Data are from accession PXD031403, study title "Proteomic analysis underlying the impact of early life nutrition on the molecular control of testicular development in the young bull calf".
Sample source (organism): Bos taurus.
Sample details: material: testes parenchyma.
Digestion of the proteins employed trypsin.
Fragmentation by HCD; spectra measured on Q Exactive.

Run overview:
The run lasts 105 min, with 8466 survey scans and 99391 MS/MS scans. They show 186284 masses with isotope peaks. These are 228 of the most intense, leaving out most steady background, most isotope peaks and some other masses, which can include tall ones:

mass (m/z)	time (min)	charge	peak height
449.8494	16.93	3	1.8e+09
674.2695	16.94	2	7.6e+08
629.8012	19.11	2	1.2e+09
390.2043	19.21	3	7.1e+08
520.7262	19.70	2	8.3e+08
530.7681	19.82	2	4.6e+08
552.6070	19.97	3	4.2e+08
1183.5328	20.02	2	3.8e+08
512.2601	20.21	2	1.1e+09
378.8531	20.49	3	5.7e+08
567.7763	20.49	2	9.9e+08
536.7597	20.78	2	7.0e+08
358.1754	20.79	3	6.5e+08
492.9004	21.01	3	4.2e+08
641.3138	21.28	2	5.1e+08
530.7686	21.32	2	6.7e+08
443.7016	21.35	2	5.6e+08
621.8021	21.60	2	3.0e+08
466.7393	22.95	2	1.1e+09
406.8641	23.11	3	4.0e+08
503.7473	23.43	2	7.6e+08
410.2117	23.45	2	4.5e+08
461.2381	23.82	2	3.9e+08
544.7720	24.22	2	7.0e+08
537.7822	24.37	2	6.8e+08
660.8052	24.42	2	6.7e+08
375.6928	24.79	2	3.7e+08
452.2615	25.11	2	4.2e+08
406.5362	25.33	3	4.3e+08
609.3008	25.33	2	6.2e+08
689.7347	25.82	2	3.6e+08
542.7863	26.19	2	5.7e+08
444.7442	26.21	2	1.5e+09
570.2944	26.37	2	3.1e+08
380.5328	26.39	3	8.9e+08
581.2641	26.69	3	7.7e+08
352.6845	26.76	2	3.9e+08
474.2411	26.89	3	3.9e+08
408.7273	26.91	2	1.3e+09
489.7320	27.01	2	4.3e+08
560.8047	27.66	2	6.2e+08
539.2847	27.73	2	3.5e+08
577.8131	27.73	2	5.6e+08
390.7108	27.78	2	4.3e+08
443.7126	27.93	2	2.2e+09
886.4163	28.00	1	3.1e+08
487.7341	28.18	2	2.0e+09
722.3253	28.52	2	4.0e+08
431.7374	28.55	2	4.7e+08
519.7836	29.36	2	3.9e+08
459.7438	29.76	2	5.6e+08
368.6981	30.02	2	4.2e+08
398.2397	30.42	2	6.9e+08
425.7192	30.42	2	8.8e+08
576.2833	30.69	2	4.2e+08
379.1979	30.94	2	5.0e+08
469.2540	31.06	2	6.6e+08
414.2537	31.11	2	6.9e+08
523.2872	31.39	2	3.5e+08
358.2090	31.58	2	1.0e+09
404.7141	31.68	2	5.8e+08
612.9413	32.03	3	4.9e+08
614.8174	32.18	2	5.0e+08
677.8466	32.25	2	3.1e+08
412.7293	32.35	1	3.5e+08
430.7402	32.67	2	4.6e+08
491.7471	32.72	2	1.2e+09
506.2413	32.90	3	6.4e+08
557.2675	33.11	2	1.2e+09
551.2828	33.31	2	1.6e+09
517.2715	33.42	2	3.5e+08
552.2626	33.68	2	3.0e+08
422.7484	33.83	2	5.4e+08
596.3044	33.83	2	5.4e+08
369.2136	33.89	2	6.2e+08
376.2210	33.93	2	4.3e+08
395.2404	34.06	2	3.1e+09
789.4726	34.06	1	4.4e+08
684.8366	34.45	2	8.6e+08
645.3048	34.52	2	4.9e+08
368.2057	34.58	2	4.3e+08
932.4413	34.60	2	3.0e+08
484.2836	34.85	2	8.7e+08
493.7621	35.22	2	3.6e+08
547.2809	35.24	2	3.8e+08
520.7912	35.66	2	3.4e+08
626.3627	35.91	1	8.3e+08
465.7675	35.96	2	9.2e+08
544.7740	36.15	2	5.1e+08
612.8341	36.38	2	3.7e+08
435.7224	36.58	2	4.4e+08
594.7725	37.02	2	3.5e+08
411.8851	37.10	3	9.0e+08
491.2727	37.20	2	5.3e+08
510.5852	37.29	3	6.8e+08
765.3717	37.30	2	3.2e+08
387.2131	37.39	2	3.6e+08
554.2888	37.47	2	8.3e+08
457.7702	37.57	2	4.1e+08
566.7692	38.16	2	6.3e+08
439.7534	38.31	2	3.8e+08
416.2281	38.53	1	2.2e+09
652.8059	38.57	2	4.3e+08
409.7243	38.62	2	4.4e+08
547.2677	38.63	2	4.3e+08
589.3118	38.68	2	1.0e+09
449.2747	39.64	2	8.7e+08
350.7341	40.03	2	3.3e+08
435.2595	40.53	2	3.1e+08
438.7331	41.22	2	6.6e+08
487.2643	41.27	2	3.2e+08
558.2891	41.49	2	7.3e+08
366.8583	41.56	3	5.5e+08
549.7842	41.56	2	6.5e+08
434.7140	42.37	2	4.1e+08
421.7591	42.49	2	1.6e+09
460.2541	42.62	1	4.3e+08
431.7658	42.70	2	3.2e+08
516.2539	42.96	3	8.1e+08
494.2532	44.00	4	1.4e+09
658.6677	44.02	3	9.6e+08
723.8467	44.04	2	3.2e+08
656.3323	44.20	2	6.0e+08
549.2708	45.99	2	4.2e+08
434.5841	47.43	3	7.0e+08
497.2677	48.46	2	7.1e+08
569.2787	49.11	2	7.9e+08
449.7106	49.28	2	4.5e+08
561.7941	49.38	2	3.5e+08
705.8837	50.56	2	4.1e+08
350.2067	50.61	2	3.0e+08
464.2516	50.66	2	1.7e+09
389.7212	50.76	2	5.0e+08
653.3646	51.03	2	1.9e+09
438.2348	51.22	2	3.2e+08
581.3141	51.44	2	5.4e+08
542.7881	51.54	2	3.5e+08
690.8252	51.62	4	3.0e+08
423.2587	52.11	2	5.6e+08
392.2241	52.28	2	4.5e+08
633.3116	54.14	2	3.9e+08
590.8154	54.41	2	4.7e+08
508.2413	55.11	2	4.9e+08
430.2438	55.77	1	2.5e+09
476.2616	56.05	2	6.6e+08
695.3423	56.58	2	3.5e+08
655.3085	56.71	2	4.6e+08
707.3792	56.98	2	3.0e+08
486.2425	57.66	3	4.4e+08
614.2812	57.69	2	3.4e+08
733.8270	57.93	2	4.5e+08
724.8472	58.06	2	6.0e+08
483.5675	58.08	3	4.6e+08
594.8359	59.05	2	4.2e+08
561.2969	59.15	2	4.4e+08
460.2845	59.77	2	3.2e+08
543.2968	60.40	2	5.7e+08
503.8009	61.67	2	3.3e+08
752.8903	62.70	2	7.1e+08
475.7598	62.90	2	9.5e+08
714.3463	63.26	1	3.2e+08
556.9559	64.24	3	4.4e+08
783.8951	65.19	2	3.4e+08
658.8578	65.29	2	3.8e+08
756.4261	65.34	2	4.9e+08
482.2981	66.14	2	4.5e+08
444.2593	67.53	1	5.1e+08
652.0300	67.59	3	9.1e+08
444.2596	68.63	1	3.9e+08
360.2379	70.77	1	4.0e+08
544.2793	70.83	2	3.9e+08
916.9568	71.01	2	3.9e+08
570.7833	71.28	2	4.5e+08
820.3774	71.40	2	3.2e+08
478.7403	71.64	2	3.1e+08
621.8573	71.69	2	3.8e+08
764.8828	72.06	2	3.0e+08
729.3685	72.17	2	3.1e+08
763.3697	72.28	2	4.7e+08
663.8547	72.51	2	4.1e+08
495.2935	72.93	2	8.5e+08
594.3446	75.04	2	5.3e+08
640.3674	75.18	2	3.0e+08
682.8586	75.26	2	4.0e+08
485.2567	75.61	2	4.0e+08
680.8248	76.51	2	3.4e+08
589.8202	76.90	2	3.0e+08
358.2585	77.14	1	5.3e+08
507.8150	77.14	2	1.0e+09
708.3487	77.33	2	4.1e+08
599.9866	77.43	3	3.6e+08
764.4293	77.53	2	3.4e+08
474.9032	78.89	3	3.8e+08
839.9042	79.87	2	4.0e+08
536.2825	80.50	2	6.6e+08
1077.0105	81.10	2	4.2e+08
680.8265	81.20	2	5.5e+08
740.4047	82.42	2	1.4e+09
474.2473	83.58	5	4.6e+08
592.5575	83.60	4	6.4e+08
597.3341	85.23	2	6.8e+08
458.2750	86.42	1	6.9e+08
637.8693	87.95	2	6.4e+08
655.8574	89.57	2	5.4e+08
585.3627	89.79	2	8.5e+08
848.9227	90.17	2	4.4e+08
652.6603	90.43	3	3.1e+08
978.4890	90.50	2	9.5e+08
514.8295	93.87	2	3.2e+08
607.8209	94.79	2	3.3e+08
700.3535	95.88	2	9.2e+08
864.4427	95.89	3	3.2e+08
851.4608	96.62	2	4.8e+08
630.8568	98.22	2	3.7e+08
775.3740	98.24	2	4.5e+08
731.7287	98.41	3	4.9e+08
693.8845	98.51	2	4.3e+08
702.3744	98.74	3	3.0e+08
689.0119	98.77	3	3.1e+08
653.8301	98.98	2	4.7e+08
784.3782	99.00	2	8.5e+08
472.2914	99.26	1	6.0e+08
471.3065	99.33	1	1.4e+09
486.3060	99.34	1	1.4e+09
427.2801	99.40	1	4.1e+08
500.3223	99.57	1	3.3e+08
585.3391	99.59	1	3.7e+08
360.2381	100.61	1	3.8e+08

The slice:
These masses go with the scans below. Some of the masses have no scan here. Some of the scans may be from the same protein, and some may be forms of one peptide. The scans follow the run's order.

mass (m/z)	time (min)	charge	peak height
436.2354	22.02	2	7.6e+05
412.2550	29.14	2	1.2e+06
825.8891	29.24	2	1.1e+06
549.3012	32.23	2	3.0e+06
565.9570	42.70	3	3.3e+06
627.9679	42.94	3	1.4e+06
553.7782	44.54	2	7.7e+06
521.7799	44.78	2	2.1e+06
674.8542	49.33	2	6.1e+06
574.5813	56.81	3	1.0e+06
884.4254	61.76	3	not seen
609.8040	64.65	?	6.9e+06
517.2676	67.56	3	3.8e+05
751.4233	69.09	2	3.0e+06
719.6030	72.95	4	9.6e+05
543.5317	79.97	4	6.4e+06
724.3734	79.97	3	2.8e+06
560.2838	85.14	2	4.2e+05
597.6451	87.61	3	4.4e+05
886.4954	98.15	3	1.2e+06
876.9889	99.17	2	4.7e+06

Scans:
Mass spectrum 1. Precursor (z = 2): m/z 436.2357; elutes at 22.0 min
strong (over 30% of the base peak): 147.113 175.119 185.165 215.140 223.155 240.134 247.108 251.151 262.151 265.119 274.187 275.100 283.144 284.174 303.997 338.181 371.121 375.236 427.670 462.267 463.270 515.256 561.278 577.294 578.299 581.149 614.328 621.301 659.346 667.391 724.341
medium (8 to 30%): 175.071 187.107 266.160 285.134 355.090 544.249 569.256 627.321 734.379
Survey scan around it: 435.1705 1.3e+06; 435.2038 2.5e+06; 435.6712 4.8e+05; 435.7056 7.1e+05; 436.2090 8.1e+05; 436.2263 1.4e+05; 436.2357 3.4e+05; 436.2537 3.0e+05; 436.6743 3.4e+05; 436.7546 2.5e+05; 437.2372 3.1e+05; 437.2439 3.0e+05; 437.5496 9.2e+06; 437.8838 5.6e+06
Labelled peaks: [(175.119, "y1"), (515.256, "y5"), (614.328, "y6"), (240.134, "b3-18")]
Ranked matches:
1. ASVVGEGPR - very likely
Protein: Cdc42 effector protein 1 (CDC42EP1, Q17QW1)

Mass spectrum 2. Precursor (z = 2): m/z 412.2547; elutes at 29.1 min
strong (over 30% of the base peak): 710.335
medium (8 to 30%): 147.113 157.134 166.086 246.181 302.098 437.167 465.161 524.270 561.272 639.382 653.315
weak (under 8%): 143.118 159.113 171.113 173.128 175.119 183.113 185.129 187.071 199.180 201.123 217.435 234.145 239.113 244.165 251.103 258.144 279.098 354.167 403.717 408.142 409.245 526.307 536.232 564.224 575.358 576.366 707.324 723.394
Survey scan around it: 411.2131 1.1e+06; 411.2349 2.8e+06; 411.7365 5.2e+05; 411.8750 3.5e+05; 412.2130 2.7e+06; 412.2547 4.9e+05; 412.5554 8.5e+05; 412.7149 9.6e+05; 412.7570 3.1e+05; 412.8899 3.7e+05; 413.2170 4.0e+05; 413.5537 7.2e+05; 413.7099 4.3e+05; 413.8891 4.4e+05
Labelled peaks: [(147.113, "y1"), (526.307, "y4"), (639.382, "y5"), (185.129, "b2"), (258.144, "y2-18"), (157.134, "a2")]
Ranked matches:
1. ALLIHEK - very likely
Protein: General transcription factor IIE subunit 1 (GTF2E1, A6QLI8)
Apparently also in the isolation window: IGEDYVK, charge 2, m/z 412.21; its peaks: b2 171.113, y2 246.181, y3 409.245, y4 524.270, y5 653.315, y6 710.335

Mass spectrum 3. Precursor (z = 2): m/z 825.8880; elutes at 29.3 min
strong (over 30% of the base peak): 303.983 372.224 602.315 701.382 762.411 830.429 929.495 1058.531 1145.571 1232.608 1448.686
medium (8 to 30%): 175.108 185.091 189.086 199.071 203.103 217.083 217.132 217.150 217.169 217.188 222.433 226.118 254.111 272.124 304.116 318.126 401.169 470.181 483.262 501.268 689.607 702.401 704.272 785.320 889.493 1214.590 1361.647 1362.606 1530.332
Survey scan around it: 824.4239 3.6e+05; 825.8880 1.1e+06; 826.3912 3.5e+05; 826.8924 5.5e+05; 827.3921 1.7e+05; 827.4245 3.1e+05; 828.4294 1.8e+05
Labelled peaks: [(372.224, "y3"), (501.268, "y4"), (602.315, "y5"), (701.382, "y6"), (830.429, "y7"), (929.495, "y8"), (1058.531, "y9"), (1145.571, "y10"), (1232.608, "y11"), (1361.647, "y12"), (1448.686, "y13"), (203.103, "b2"), (483.262, "y4-18"), (1214.590, "y11-18"), (185.091, "b2-18"), (272.124, "b3-18"), (401.169, "b4-18"), (704.272, "b7-18"), (175.108, "a2"), (189.086, "internal TS"), (199.071, "internal SE-18"), (217.083, "internal SE"), (226.118, "internal PQ"), (304.116, "internal SES")]
Ranked matches:
1. TTSESSEVEVTEPQK - near certain
Protein: La-related protein 7 (LARP7, A0A3Q1LP50)

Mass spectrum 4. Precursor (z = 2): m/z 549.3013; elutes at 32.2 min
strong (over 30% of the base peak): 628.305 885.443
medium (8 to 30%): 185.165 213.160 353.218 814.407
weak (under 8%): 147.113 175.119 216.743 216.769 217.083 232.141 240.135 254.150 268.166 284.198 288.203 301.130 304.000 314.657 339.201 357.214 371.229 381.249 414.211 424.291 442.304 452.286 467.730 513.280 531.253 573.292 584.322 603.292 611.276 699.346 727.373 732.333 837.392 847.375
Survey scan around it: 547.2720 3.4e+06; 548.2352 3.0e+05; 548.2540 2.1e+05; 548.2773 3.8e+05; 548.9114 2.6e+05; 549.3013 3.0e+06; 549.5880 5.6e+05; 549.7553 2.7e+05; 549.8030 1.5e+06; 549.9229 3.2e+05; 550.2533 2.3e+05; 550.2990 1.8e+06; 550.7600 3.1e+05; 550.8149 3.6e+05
Labelled peaks: [(175.119, "y1"), (232.141, "y2"), (531.253, "y5"), (628.305, "y6"), (314.657, "y6^2"), (727.373, "y7"), (814.407, "y8"), (885.443, "y9"), (213.160, "b2"), (284.198, "b3"), (371.229, "b4"), (611.276, "y6-17"), (353.218, "b4-18"), (452.286, "b5-18"), (185.165, "a2"), (254.150, "internal VPG")]
Ranked matches:
1. VLASVPGP[Oxidation]EGR - toss-up
2. VLASVP[Oxidation]GPEGR - long shot
Protein: Collagen type XVIII alpha 1 chain (COL18A1, F1N6W9), if the peptide is right

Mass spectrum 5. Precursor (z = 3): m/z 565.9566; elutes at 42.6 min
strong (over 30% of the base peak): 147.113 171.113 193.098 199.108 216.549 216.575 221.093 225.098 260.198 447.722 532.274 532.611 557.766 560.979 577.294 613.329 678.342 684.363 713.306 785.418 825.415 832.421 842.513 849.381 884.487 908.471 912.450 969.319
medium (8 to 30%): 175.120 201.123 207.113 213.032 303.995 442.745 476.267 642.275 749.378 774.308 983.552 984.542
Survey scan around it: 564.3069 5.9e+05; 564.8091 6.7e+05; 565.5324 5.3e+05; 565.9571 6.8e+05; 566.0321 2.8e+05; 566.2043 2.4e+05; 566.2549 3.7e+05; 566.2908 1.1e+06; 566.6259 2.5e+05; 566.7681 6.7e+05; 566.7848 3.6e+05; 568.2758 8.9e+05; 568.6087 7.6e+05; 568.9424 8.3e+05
Labelled peaks: [(147.113, "y1"), (260.198, "y2"), (476.267, "y4"), (613.329, "y5"), (684.363, "y6"), (785.418, "y7"), (884.487, "y8"), (442.745, "y8^2"), (983.552, "y9"), (749.378, "y14^2"), (532.274, "y15^3"), (199.108, "b2"), (642.275, "b6"), (713.306, "b7"), (171.113, "a2"), (532.611, "y15^3 isotope")]
Ranked matches:
1. TPEDAQAVVTAHSEIK - near certain
Protein: La-related protein 7 (LARP7, A0A3Q1LP50)

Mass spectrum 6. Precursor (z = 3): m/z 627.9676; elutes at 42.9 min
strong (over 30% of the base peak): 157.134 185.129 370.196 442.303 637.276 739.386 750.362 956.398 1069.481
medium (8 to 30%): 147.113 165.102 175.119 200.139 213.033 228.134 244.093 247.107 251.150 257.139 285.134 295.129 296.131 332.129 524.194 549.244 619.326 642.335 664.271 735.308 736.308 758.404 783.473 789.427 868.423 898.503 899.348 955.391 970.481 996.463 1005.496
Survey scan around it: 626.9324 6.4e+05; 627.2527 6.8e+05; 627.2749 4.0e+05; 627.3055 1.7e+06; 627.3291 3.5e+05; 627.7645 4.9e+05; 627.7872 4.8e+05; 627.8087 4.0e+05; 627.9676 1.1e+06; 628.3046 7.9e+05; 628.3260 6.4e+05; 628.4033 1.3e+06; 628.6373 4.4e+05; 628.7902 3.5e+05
Labelled peaks: [(175.119, "y1"), (642.335, "y6"), (739.386, "y7"), (370.196, "y7^2"), (868.423, "y8"), (524.194, "b4"), (637.276, "b5"), (750.362, "b6"), (996.463, "b8-18")]
Ranked matches:
1. [Gln->pyro-Glu]-QHM[Oxidation]QLLYTEPGATHTR - very likely
Protein: Collagen type XVIII alpha 1 chain (COL18A1, F1N6W9)
Apparently also in the isolation window: ALLGYADNQC[Carbamidomethyl]K, charge 2, m/z 626.80; its peaks: y1 147.113, b2 185.129, y4 549.244, y5 664.271, y6 735.308, y8 955.391

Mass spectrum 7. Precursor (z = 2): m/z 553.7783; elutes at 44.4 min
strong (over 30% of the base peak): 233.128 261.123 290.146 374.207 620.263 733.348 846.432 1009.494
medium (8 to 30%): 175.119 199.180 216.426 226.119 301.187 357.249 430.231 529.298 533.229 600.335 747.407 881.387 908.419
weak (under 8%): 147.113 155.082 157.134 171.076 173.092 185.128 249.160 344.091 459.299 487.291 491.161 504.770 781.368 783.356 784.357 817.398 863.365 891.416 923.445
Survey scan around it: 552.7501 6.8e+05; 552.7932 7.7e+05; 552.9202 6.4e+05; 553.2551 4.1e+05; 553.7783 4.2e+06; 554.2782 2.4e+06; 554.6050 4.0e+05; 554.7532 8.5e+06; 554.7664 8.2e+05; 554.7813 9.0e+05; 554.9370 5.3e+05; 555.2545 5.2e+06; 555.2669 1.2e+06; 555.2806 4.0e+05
Labelled peaks: [(175.119, "y1"), (290.146, "y2"), (533.229, "y5"), (620.263, "y6"), (733.348, "y7"), (846.432, "y8"), (1009.494, "y9"), (261.123, "b2"), (374.207, "b3"), (487.291, "b4"), (233.128, "a2"), (459.299, "a4")]
Ranked matches:
1. PYLISGADDR - near certain
Protein: Coatomer subunit beta' (COPB2, P35605)

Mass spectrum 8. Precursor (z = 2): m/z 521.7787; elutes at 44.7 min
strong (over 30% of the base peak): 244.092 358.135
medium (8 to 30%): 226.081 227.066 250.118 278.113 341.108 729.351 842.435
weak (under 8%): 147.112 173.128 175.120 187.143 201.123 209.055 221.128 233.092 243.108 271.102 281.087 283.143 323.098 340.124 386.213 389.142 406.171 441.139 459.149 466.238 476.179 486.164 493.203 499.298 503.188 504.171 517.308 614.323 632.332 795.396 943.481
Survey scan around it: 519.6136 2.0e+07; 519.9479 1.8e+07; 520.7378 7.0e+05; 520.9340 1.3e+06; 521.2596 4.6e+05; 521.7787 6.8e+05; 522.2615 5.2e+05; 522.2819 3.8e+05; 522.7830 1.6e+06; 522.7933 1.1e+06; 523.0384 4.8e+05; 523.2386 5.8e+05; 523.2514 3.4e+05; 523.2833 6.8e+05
Labelled peaks: [(175.120, "y1"), (386.213, "y3"), (499.298, "y4"), (614.323, "y5"), (729.351, "y6"), (842.435, "y7"), (943.481, "y8"), (201.123, "b2"), (173.128, "a2")]
Ranked matches:
1. VTIDDLPNR - near certain
Protein: Death-inducer obliterator 1 (DIDO1, E1BCR2)

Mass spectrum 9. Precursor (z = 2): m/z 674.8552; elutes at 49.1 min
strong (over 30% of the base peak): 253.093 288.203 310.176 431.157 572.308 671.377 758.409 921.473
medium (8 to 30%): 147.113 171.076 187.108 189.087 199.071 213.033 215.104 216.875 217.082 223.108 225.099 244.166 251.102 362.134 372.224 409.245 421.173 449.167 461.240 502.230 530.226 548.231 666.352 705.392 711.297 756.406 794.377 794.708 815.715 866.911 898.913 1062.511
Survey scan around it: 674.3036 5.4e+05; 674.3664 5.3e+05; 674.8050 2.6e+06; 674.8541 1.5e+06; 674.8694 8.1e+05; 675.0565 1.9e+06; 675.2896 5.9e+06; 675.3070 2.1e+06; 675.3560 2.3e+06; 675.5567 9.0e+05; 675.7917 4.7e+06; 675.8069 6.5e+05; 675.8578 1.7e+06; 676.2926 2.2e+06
Labelled peaks: [(147.113, "y1"), (372.224, "y3"), (756.406, "y6"), (215.104, "b2"), (310.176, "b3-18"), (187.108, "a2"), (666.352, "parent-17^2")]
Ranked matches:
1. DVLQHPTWPQK - very likely
Protein: Collagen type XVIII alpha 1 chain (COL18A1, F1N6W9)

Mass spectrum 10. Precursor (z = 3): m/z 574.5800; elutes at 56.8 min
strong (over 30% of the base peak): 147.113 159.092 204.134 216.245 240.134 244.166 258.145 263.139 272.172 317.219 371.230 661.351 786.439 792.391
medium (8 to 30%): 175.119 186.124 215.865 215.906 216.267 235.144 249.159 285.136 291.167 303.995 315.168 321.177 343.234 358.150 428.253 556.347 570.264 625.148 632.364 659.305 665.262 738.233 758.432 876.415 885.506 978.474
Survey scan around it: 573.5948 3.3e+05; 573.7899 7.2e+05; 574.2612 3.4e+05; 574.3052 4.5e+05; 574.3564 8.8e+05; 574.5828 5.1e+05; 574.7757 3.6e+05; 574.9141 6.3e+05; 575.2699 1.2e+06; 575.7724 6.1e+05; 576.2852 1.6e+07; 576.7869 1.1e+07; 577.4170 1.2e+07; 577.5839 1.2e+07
Labelled peaks: [(147.113, "y1"), (570.264, "y4"), (665.262, "b5")]
Ranked matches:
1. KMEM[Oxidation]EMEQVFEM[Oxidation]K - toss-up
2. KM[Oxidation]EMEMEQVFEM[Oxidation]K - toss-up
Protein: Septin-7 (SEPTIN7, Q6Q137), if the peptide is right
Apparently also in the isolation window: NGWMEQISGK, charge 2, m/z 575.27; its peaks: y2 204.134, y3 291.167, b3 358.150, y6 661.351, y7 792.391, y8 978.474

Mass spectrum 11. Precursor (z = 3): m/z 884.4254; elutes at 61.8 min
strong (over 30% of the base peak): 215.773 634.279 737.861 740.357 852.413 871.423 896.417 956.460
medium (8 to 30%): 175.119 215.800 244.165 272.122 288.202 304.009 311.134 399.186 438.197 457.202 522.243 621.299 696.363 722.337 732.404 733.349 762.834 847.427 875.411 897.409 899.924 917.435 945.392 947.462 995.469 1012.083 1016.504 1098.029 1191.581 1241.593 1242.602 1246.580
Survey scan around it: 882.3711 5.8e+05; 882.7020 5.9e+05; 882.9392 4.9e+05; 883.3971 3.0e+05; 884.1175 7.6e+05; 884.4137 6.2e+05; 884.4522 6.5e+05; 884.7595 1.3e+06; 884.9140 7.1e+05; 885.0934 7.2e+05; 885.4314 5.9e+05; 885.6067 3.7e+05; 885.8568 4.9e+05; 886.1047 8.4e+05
Labelled peaks: [(175.119, "y1"), (634.279, "y5"), (733.349, "y6"), (896.417, "y7"), (995.469, "y8"), (1191.581, "y10"), (737.861, "y13^2"), (871.423, "y16^2"), (899.924, "y17^2"), (956.460, "y18^2"), (1098.029, "y21^2"), (272.122, "b3"), (457.202, "b5"), (740.357, "b8"), (947.462, "y18-18^2"), (311.134, "b4-18"), (722.337, "b8-18"), (438.197, "internal P[Oxidation]GPP[Oxidation]G")]
Ranked matches:
1. DGVGQP[Oxidation]GLP[Oxidation]GPP[Oxidation]GP[Oxidation]P[Oxidation]GPVVYVSEQDR - long shot
2. DGVGQP[Oxidation]GLP[Oxidation]GPP[Oxidation]GPP[Oxidation]GP[Oxidation]VVYVSEQDR - long shot
Protein: Collagen type XVIII alpha 1 chain (COL18A1, F1N6W9), if the peptide is right

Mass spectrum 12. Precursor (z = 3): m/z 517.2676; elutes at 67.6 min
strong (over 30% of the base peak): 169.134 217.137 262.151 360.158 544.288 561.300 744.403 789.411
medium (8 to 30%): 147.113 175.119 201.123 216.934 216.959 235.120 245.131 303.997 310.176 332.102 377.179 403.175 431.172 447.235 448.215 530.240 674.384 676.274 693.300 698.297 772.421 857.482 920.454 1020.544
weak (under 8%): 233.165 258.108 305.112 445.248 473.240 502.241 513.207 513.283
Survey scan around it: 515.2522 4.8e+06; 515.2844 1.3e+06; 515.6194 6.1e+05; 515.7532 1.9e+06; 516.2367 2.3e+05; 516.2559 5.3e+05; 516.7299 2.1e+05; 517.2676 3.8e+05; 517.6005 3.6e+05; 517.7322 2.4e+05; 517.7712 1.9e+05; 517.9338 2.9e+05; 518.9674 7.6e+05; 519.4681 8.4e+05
Labelled peaks: [(147.113, "y1"), (310.176, "y2"), (447.235, "y3"), (544.288, "y4"), (744.403, "y6"), (857.482, "y7"), (1020.544, "y8"), (332.102, "b3"), (431.172, "b4"), (530.240, "b5"), (693.300, "b6"), (513.207, "b5-17"), (676.274, "b6-17"), (403.175, "a4"), (502.241, "a5")]
Ranked matches:
1. C[Carbamidomethyl]GNVVYISIPHYK - near certain
Protein: La-related protein 7 (LARP7, A0A3Q1LP50)

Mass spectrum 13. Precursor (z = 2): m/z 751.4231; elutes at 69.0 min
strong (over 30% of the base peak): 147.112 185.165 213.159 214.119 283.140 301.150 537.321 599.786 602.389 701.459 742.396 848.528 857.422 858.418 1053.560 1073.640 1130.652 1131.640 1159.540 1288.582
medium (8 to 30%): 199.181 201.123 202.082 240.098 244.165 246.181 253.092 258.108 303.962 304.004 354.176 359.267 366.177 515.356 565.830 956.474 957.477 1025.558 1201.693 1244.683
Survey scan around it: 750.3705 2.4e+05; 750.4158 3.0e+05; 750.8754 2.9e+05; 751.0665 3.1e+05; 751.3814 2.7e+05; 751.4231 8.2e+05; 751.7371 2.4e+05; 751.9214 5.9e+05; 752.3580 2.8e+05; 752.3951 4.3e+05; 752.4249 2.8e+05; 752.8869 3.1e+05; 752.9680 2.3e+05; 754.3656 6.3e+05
Labelled peaks: [(147.112, "y1"), (246.181, "y2"), (359.267, "y3"), (515.356, "y5"), (602.389, "y6"), (701.459, "y7"), (848.528, "y8"), (1073.640, "y10"), (537.321, "y10^2"), (1130.652, "y11"), (565.830, "y11^2"), (1201.693, "y12"), (214.119, "b2"), (301.150, "b3"), (283.140, "b3-18"), (354.176, "b4-18"), (185.165, "internal VI-28"), (202.082, "internal NS"), (213.159, "internal VI")]
Ranked matches:
1. VNSAGPQFVSGVIVK - near certain
Protein: La-related protein 7 (LARP7, A0A3Q1LP50)

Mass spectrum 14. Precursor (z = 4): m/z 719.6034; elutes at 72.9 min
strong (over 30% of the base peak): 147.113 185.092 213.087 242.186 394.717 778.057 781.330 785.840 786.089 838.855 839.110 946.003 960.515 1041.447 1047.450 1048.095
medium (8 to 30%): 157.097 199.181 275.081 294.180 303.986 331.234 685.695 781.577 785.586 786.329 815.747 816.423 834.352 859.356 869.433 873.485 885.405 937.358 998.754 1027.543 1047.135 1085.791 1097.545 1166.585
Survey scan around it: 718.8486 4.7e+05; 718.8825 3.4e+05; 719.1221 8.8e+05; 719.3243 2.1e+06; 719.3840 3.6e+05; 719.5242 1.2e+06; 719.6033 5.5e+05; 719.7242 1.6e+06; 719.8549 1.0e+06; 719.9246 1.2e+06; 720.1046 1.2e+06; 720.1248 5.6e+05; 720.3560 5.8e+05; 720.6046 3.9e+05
Labelled peaks: [(147.113, "y1"), (873.485, "y8"), (960.515, "y9"), (946.003, "y18^2"), (1027.543, "y19^2"), (1166.585, "y21^2"), (778.057, "y21^3"), (815.747, "y22^3"), (157.097, "b2")]
Ranked matches:
1. GVNC[Carbamidomethyl]IDYYSGGDKPYLISGADDRLVK - very likely
Protein: Coatomer subunit beta' (COPB2, P35605)

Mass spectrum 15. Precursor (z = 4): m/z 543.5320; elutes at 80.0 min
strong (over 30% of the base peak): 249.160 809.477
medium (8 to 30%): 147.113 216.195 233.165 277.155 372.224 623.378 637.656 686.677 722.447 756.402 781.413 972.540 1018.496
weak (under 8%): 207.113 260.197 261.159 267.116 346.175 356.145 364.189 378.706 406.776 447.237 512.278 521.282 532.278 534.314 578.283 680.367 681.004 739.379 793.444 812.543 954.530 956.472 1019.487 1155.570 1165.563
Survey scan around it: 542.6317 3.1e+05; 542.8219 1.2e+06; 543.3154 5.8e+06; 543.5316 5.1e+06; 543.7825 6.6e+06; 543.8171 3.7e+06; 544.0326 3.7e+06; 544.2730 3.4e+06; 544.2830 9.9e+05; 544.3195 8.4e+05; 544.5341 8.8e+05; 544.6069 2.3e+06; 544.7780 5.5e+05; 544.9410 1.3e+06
Against scan 9, this peptide measures about 822.40 Da heavier. Recurring here: scan 9's y1, y3 and y6.
Labelled peaks: [(147.113, "y1"), (372.224, "y3"), (756.402, "y6"), (378.706, "y6^2"), (447.237, "y7^2"), (781.413, "y13^2"), (521.282, "y13^3"), (637.656, "y16^3"), (686.677, "y17^3"), (261.159, "b2"), (739.379, "y6-17"), (1019.487, "b9-18"), (233.165, "a2")]
Ranked matches:
1. IFSFDGRDVLQHPTWPQK - very likely
Protein: Collagen type XVIII alpha 1 chain (COL18A1, F1N6W9)
Apparently also in the isolation window: LYSVSYLLK, charge 2, m/z 543.32; its peaks: y2 260.197, b2 277.155, b3 364.189, y5 623.378, y6 722.447, y7 809.477, y8 972.540

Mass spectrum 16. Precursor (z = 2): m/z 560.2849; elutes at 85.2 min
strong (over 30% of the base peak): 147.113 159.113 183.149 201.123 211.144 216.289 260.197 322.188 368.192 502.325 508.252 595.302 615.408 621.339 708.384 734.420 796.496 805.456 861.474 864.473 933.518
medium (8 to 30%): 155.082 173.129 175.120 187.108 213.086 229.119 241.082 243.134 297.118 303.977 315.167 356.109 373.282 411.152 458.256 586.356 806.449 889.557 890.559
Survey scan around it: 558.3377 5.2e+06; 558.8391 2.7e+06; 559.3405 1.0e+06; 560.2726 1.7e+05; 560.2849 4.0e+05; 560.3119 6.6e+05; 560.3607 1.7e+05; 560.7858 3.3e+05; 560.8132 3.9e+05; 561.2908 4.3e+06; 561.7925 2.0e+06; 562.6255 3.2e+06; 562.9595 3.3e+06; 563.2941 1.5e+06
Labelled peaks: [(147.113, "y1"), (260.197, "y2"), (373.282, "y3"), (502.325, "y4"), (615.408, "y5"), (861.474, "y7"), (241.082, "b2-18"), (356.109, "b3-18")]
Ranked matches:
1. EEDMLELLK - near certain
Protein: General transcription factor IIE subunit 1 (GTF2E1, A6QLI8)
Apparently also in the isolation window: SVQALIADFR, charge 2, m/z 560.31; its peaks: y1 175.120, b2 187.108, b3 315.167, y2 322.188, y4 508.252, y5 621.339, y6 734.420, y7 805.456, y8 933.518

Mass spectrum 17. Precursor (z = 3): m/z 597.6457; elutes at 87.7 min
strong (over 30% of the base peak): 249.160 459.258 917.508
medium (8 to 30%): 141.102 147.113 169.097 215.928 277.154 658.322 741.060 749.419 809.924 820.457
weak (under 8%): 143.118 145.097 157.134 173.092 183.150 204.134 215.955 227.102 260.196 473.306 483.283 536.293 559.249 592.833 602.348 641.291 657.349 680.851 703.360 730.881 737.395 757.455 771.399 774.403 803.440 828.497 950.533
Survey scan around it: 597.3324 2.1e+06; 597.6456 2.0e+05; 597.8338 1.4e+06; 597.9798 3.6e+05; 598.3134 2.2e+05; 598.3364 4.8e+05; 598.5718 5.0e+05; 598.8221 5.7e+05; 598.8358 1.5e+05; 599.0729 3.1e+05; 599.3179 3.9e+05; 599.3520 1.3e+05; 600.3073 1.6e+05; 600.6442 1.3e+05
Labelled peaks: [(536.293, "y9^2"), (592.833, "y10^2"), (657.349, "y11^2"), (730.881, "y12^2"), (774.403, "y13^2"), (809.924, "y14^2"), (173.092, "b2"), (145.097, "a2")]
Ranked matches:
1. TAASFELPALDGRWTR - very likely
Protein: Collagen type XVIII alpha 1 chain (COL18A1, F1N6W9)
Apparently also in the isolation window: YLPAFENVLK, charge 2, m/z 597.33; its peaks: y1 147.113, y2 260.196, b2 277.154, y4 473.306, y5 602.348, y6 749.419, y7 820.457, y8 917.508

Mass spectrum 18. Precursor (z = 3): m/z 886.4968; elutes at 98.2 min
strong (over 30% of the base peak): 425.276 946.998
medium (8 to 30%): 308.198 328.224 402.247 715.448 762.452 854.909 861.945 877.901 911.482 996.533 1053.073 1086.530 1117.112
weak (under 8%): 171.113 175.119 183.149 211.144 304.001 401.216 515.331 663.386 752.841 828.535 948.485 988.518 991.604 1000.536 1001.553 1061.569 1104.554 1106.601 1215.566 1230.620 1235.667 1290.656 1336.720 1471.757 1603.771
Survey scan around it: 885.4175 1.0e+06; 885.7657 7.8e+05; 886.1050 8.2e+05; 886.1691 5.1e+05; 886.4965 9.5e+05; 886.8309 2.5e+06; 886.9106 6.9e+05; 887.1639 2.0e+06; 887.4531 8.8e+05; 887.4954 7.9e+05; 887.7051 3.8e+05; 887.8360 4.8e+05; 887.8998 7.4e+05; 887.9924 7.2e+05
Labelled peaks: [(328.224, "y3"), (425.276, "y4"), (663.386, "b6"), (762.452, "b7"), (861.945, "b16^2"), (911.482, "b17^2"), (946.998, "b18^2"), (996.533, "b19^2"), (1053.073, "b20^2"), (1117.112, "b21^2"), (171.113, "internal VA"), (183.149, "internal PL-28"), (211.144, "internal PL"), (308.198, "internal PLP")]
Ranked matches:
1. VLLEAHVPLPHGTDNEVAVLQPPLV - very likely
Protein: Collagen type XVIII alpha 1 chain (COL18A1, F1N6W9)

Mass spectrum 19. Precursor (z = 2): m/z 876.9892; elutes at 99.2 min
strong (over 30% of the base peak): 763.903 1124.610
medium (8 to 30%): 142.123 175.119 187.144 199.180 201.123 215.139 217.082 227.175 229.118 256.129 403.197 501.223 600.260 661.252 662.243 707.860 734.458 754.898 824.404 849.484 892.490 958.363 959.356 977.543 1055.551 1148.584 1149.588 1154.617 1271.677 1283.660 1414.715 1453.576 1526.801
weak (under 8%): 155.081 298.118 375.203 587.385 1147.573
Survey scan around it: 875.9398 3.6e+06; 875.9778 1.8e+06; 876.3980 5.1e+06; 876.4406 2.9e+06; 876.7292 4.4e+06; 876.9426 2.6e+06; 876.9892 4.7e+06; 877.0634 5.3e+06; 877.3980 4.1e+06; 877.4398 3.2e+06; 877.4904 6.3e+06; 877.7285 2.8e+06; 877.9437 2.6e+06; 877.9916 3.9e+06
Labelled peaks: [(175.119, "y1"), (587.385, "y5"), (734.458, "y6"), (849.484, "y7"), (977.543, "y8"), (1124.610, "y9"), (1271.677, "y10"), (1526.801, "y13"), (763.903, "y13^2"), (227.175, "b2"), (754.898, "y13-18^2"), (1148.584, "b10-18"), (199.180, "a2"), (155.081, "internal PG"), (201.123, "internal SL"), (256.129, "internal PGT"), (403.197, "internal PGTF"), (1149.588, "b10-18 isotope")]
Ranked matches:
1. LLPGTFFQDFSLLVR - near certain
Protein: Collagen type XVIII alpha 1 chain (COL18A1, F1N6W9)

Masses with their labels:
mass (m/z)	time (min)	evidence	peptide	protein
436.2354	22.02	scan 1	ASVVGEGPR	CDC42EP1
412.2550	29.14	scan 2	ALLIHEK	GTF2E1
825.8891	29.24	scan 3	TTSESSEVEVTEPQK	LARP7
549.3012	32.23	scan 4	VLASVPGP[Oxidation]EGR (uncertain)	COL18A1, if the peptide is right
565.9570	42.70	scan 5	TPEDAQAVVTAHSEIK	LARP7
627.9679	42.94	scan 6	[Gln->pyro-Glu]-QHM[Oxidation]QLLYTEPGATHTR	COL18A1
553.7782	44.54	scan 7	PYLISGADDR	COPB2
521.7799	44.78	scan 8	VTIDDLPNR	DIDO1
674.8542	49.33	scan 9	DVLQHPTWPQK	COL18A1
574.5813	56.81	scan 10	KMEM[Oxidation]EMEQVFEM[Oxidation]K (only a guess)	SEPTIN7, if the peptide is right
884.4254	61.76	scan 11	DGVGQP[Oxidation]GLP[Oxidation]GPP[Oxidation]GP[Oxidation]P[Oxidation]GPVVYVSEQDR (only a guess)	COL18A1, if the peptide is right
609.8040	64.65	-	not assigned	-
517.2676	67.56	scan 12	C[Carbamidomethyl]GNVVYISIPHYK	LARP7
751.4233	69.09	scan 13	VNSAGPQFVSGVIVK	LARP7
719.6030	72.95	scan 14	GVNC[Carbamidomethyl]IDYYSGGDKPYLISGADDRLVK	COPB2
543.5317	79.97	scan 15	IFSFDGRDVLQHPTWPQK	COL18A1
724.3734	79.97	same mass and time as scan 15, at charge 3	IFSFDGRDVLQHPTWPQK	COL18A1
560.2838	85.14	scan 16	EEDMLELLK	GTF2E1
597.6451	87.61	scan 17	TAASFELPALDGRWTR	COL18A1
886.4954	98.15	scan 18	VLLEAHVPLPHGTDNEVAVLQPPLV	COL18A1
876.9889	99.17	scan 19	LLPGTFFQDFSLLVR	COL18A1

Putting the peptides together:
- Scans 2 and 16: 2 peptides of General transcription factor IIE subunit 1 (GTF2E1, A6QLI8). These scans cover residues 45-53 and 324-330 of its 438 residues.
- Scans 3, 5, 12 and 13: 4 peptides of La-related protein 7 (LARP7, A0A3Q1LP50). These scans cover residues 146-158, 253-267, 440-454 and 495-510 of its 578 residues.
- Scans 6, 9, 15, 17, 18 and 19: 6 peptides of Collagen type XVIII alpha 1 chain (COL18A1, F1N6W9). These scans cover residues 516-530, 566-597, 1492-1516 and 1677-1694 of its 1761 residues. Scans 4 and 11 may belong here too.
- Scans 7 and 14: 2 peptides of Coatomer subunit beta' (COPB2, P35605). These scans cover residues 187-212 of its 906 residues.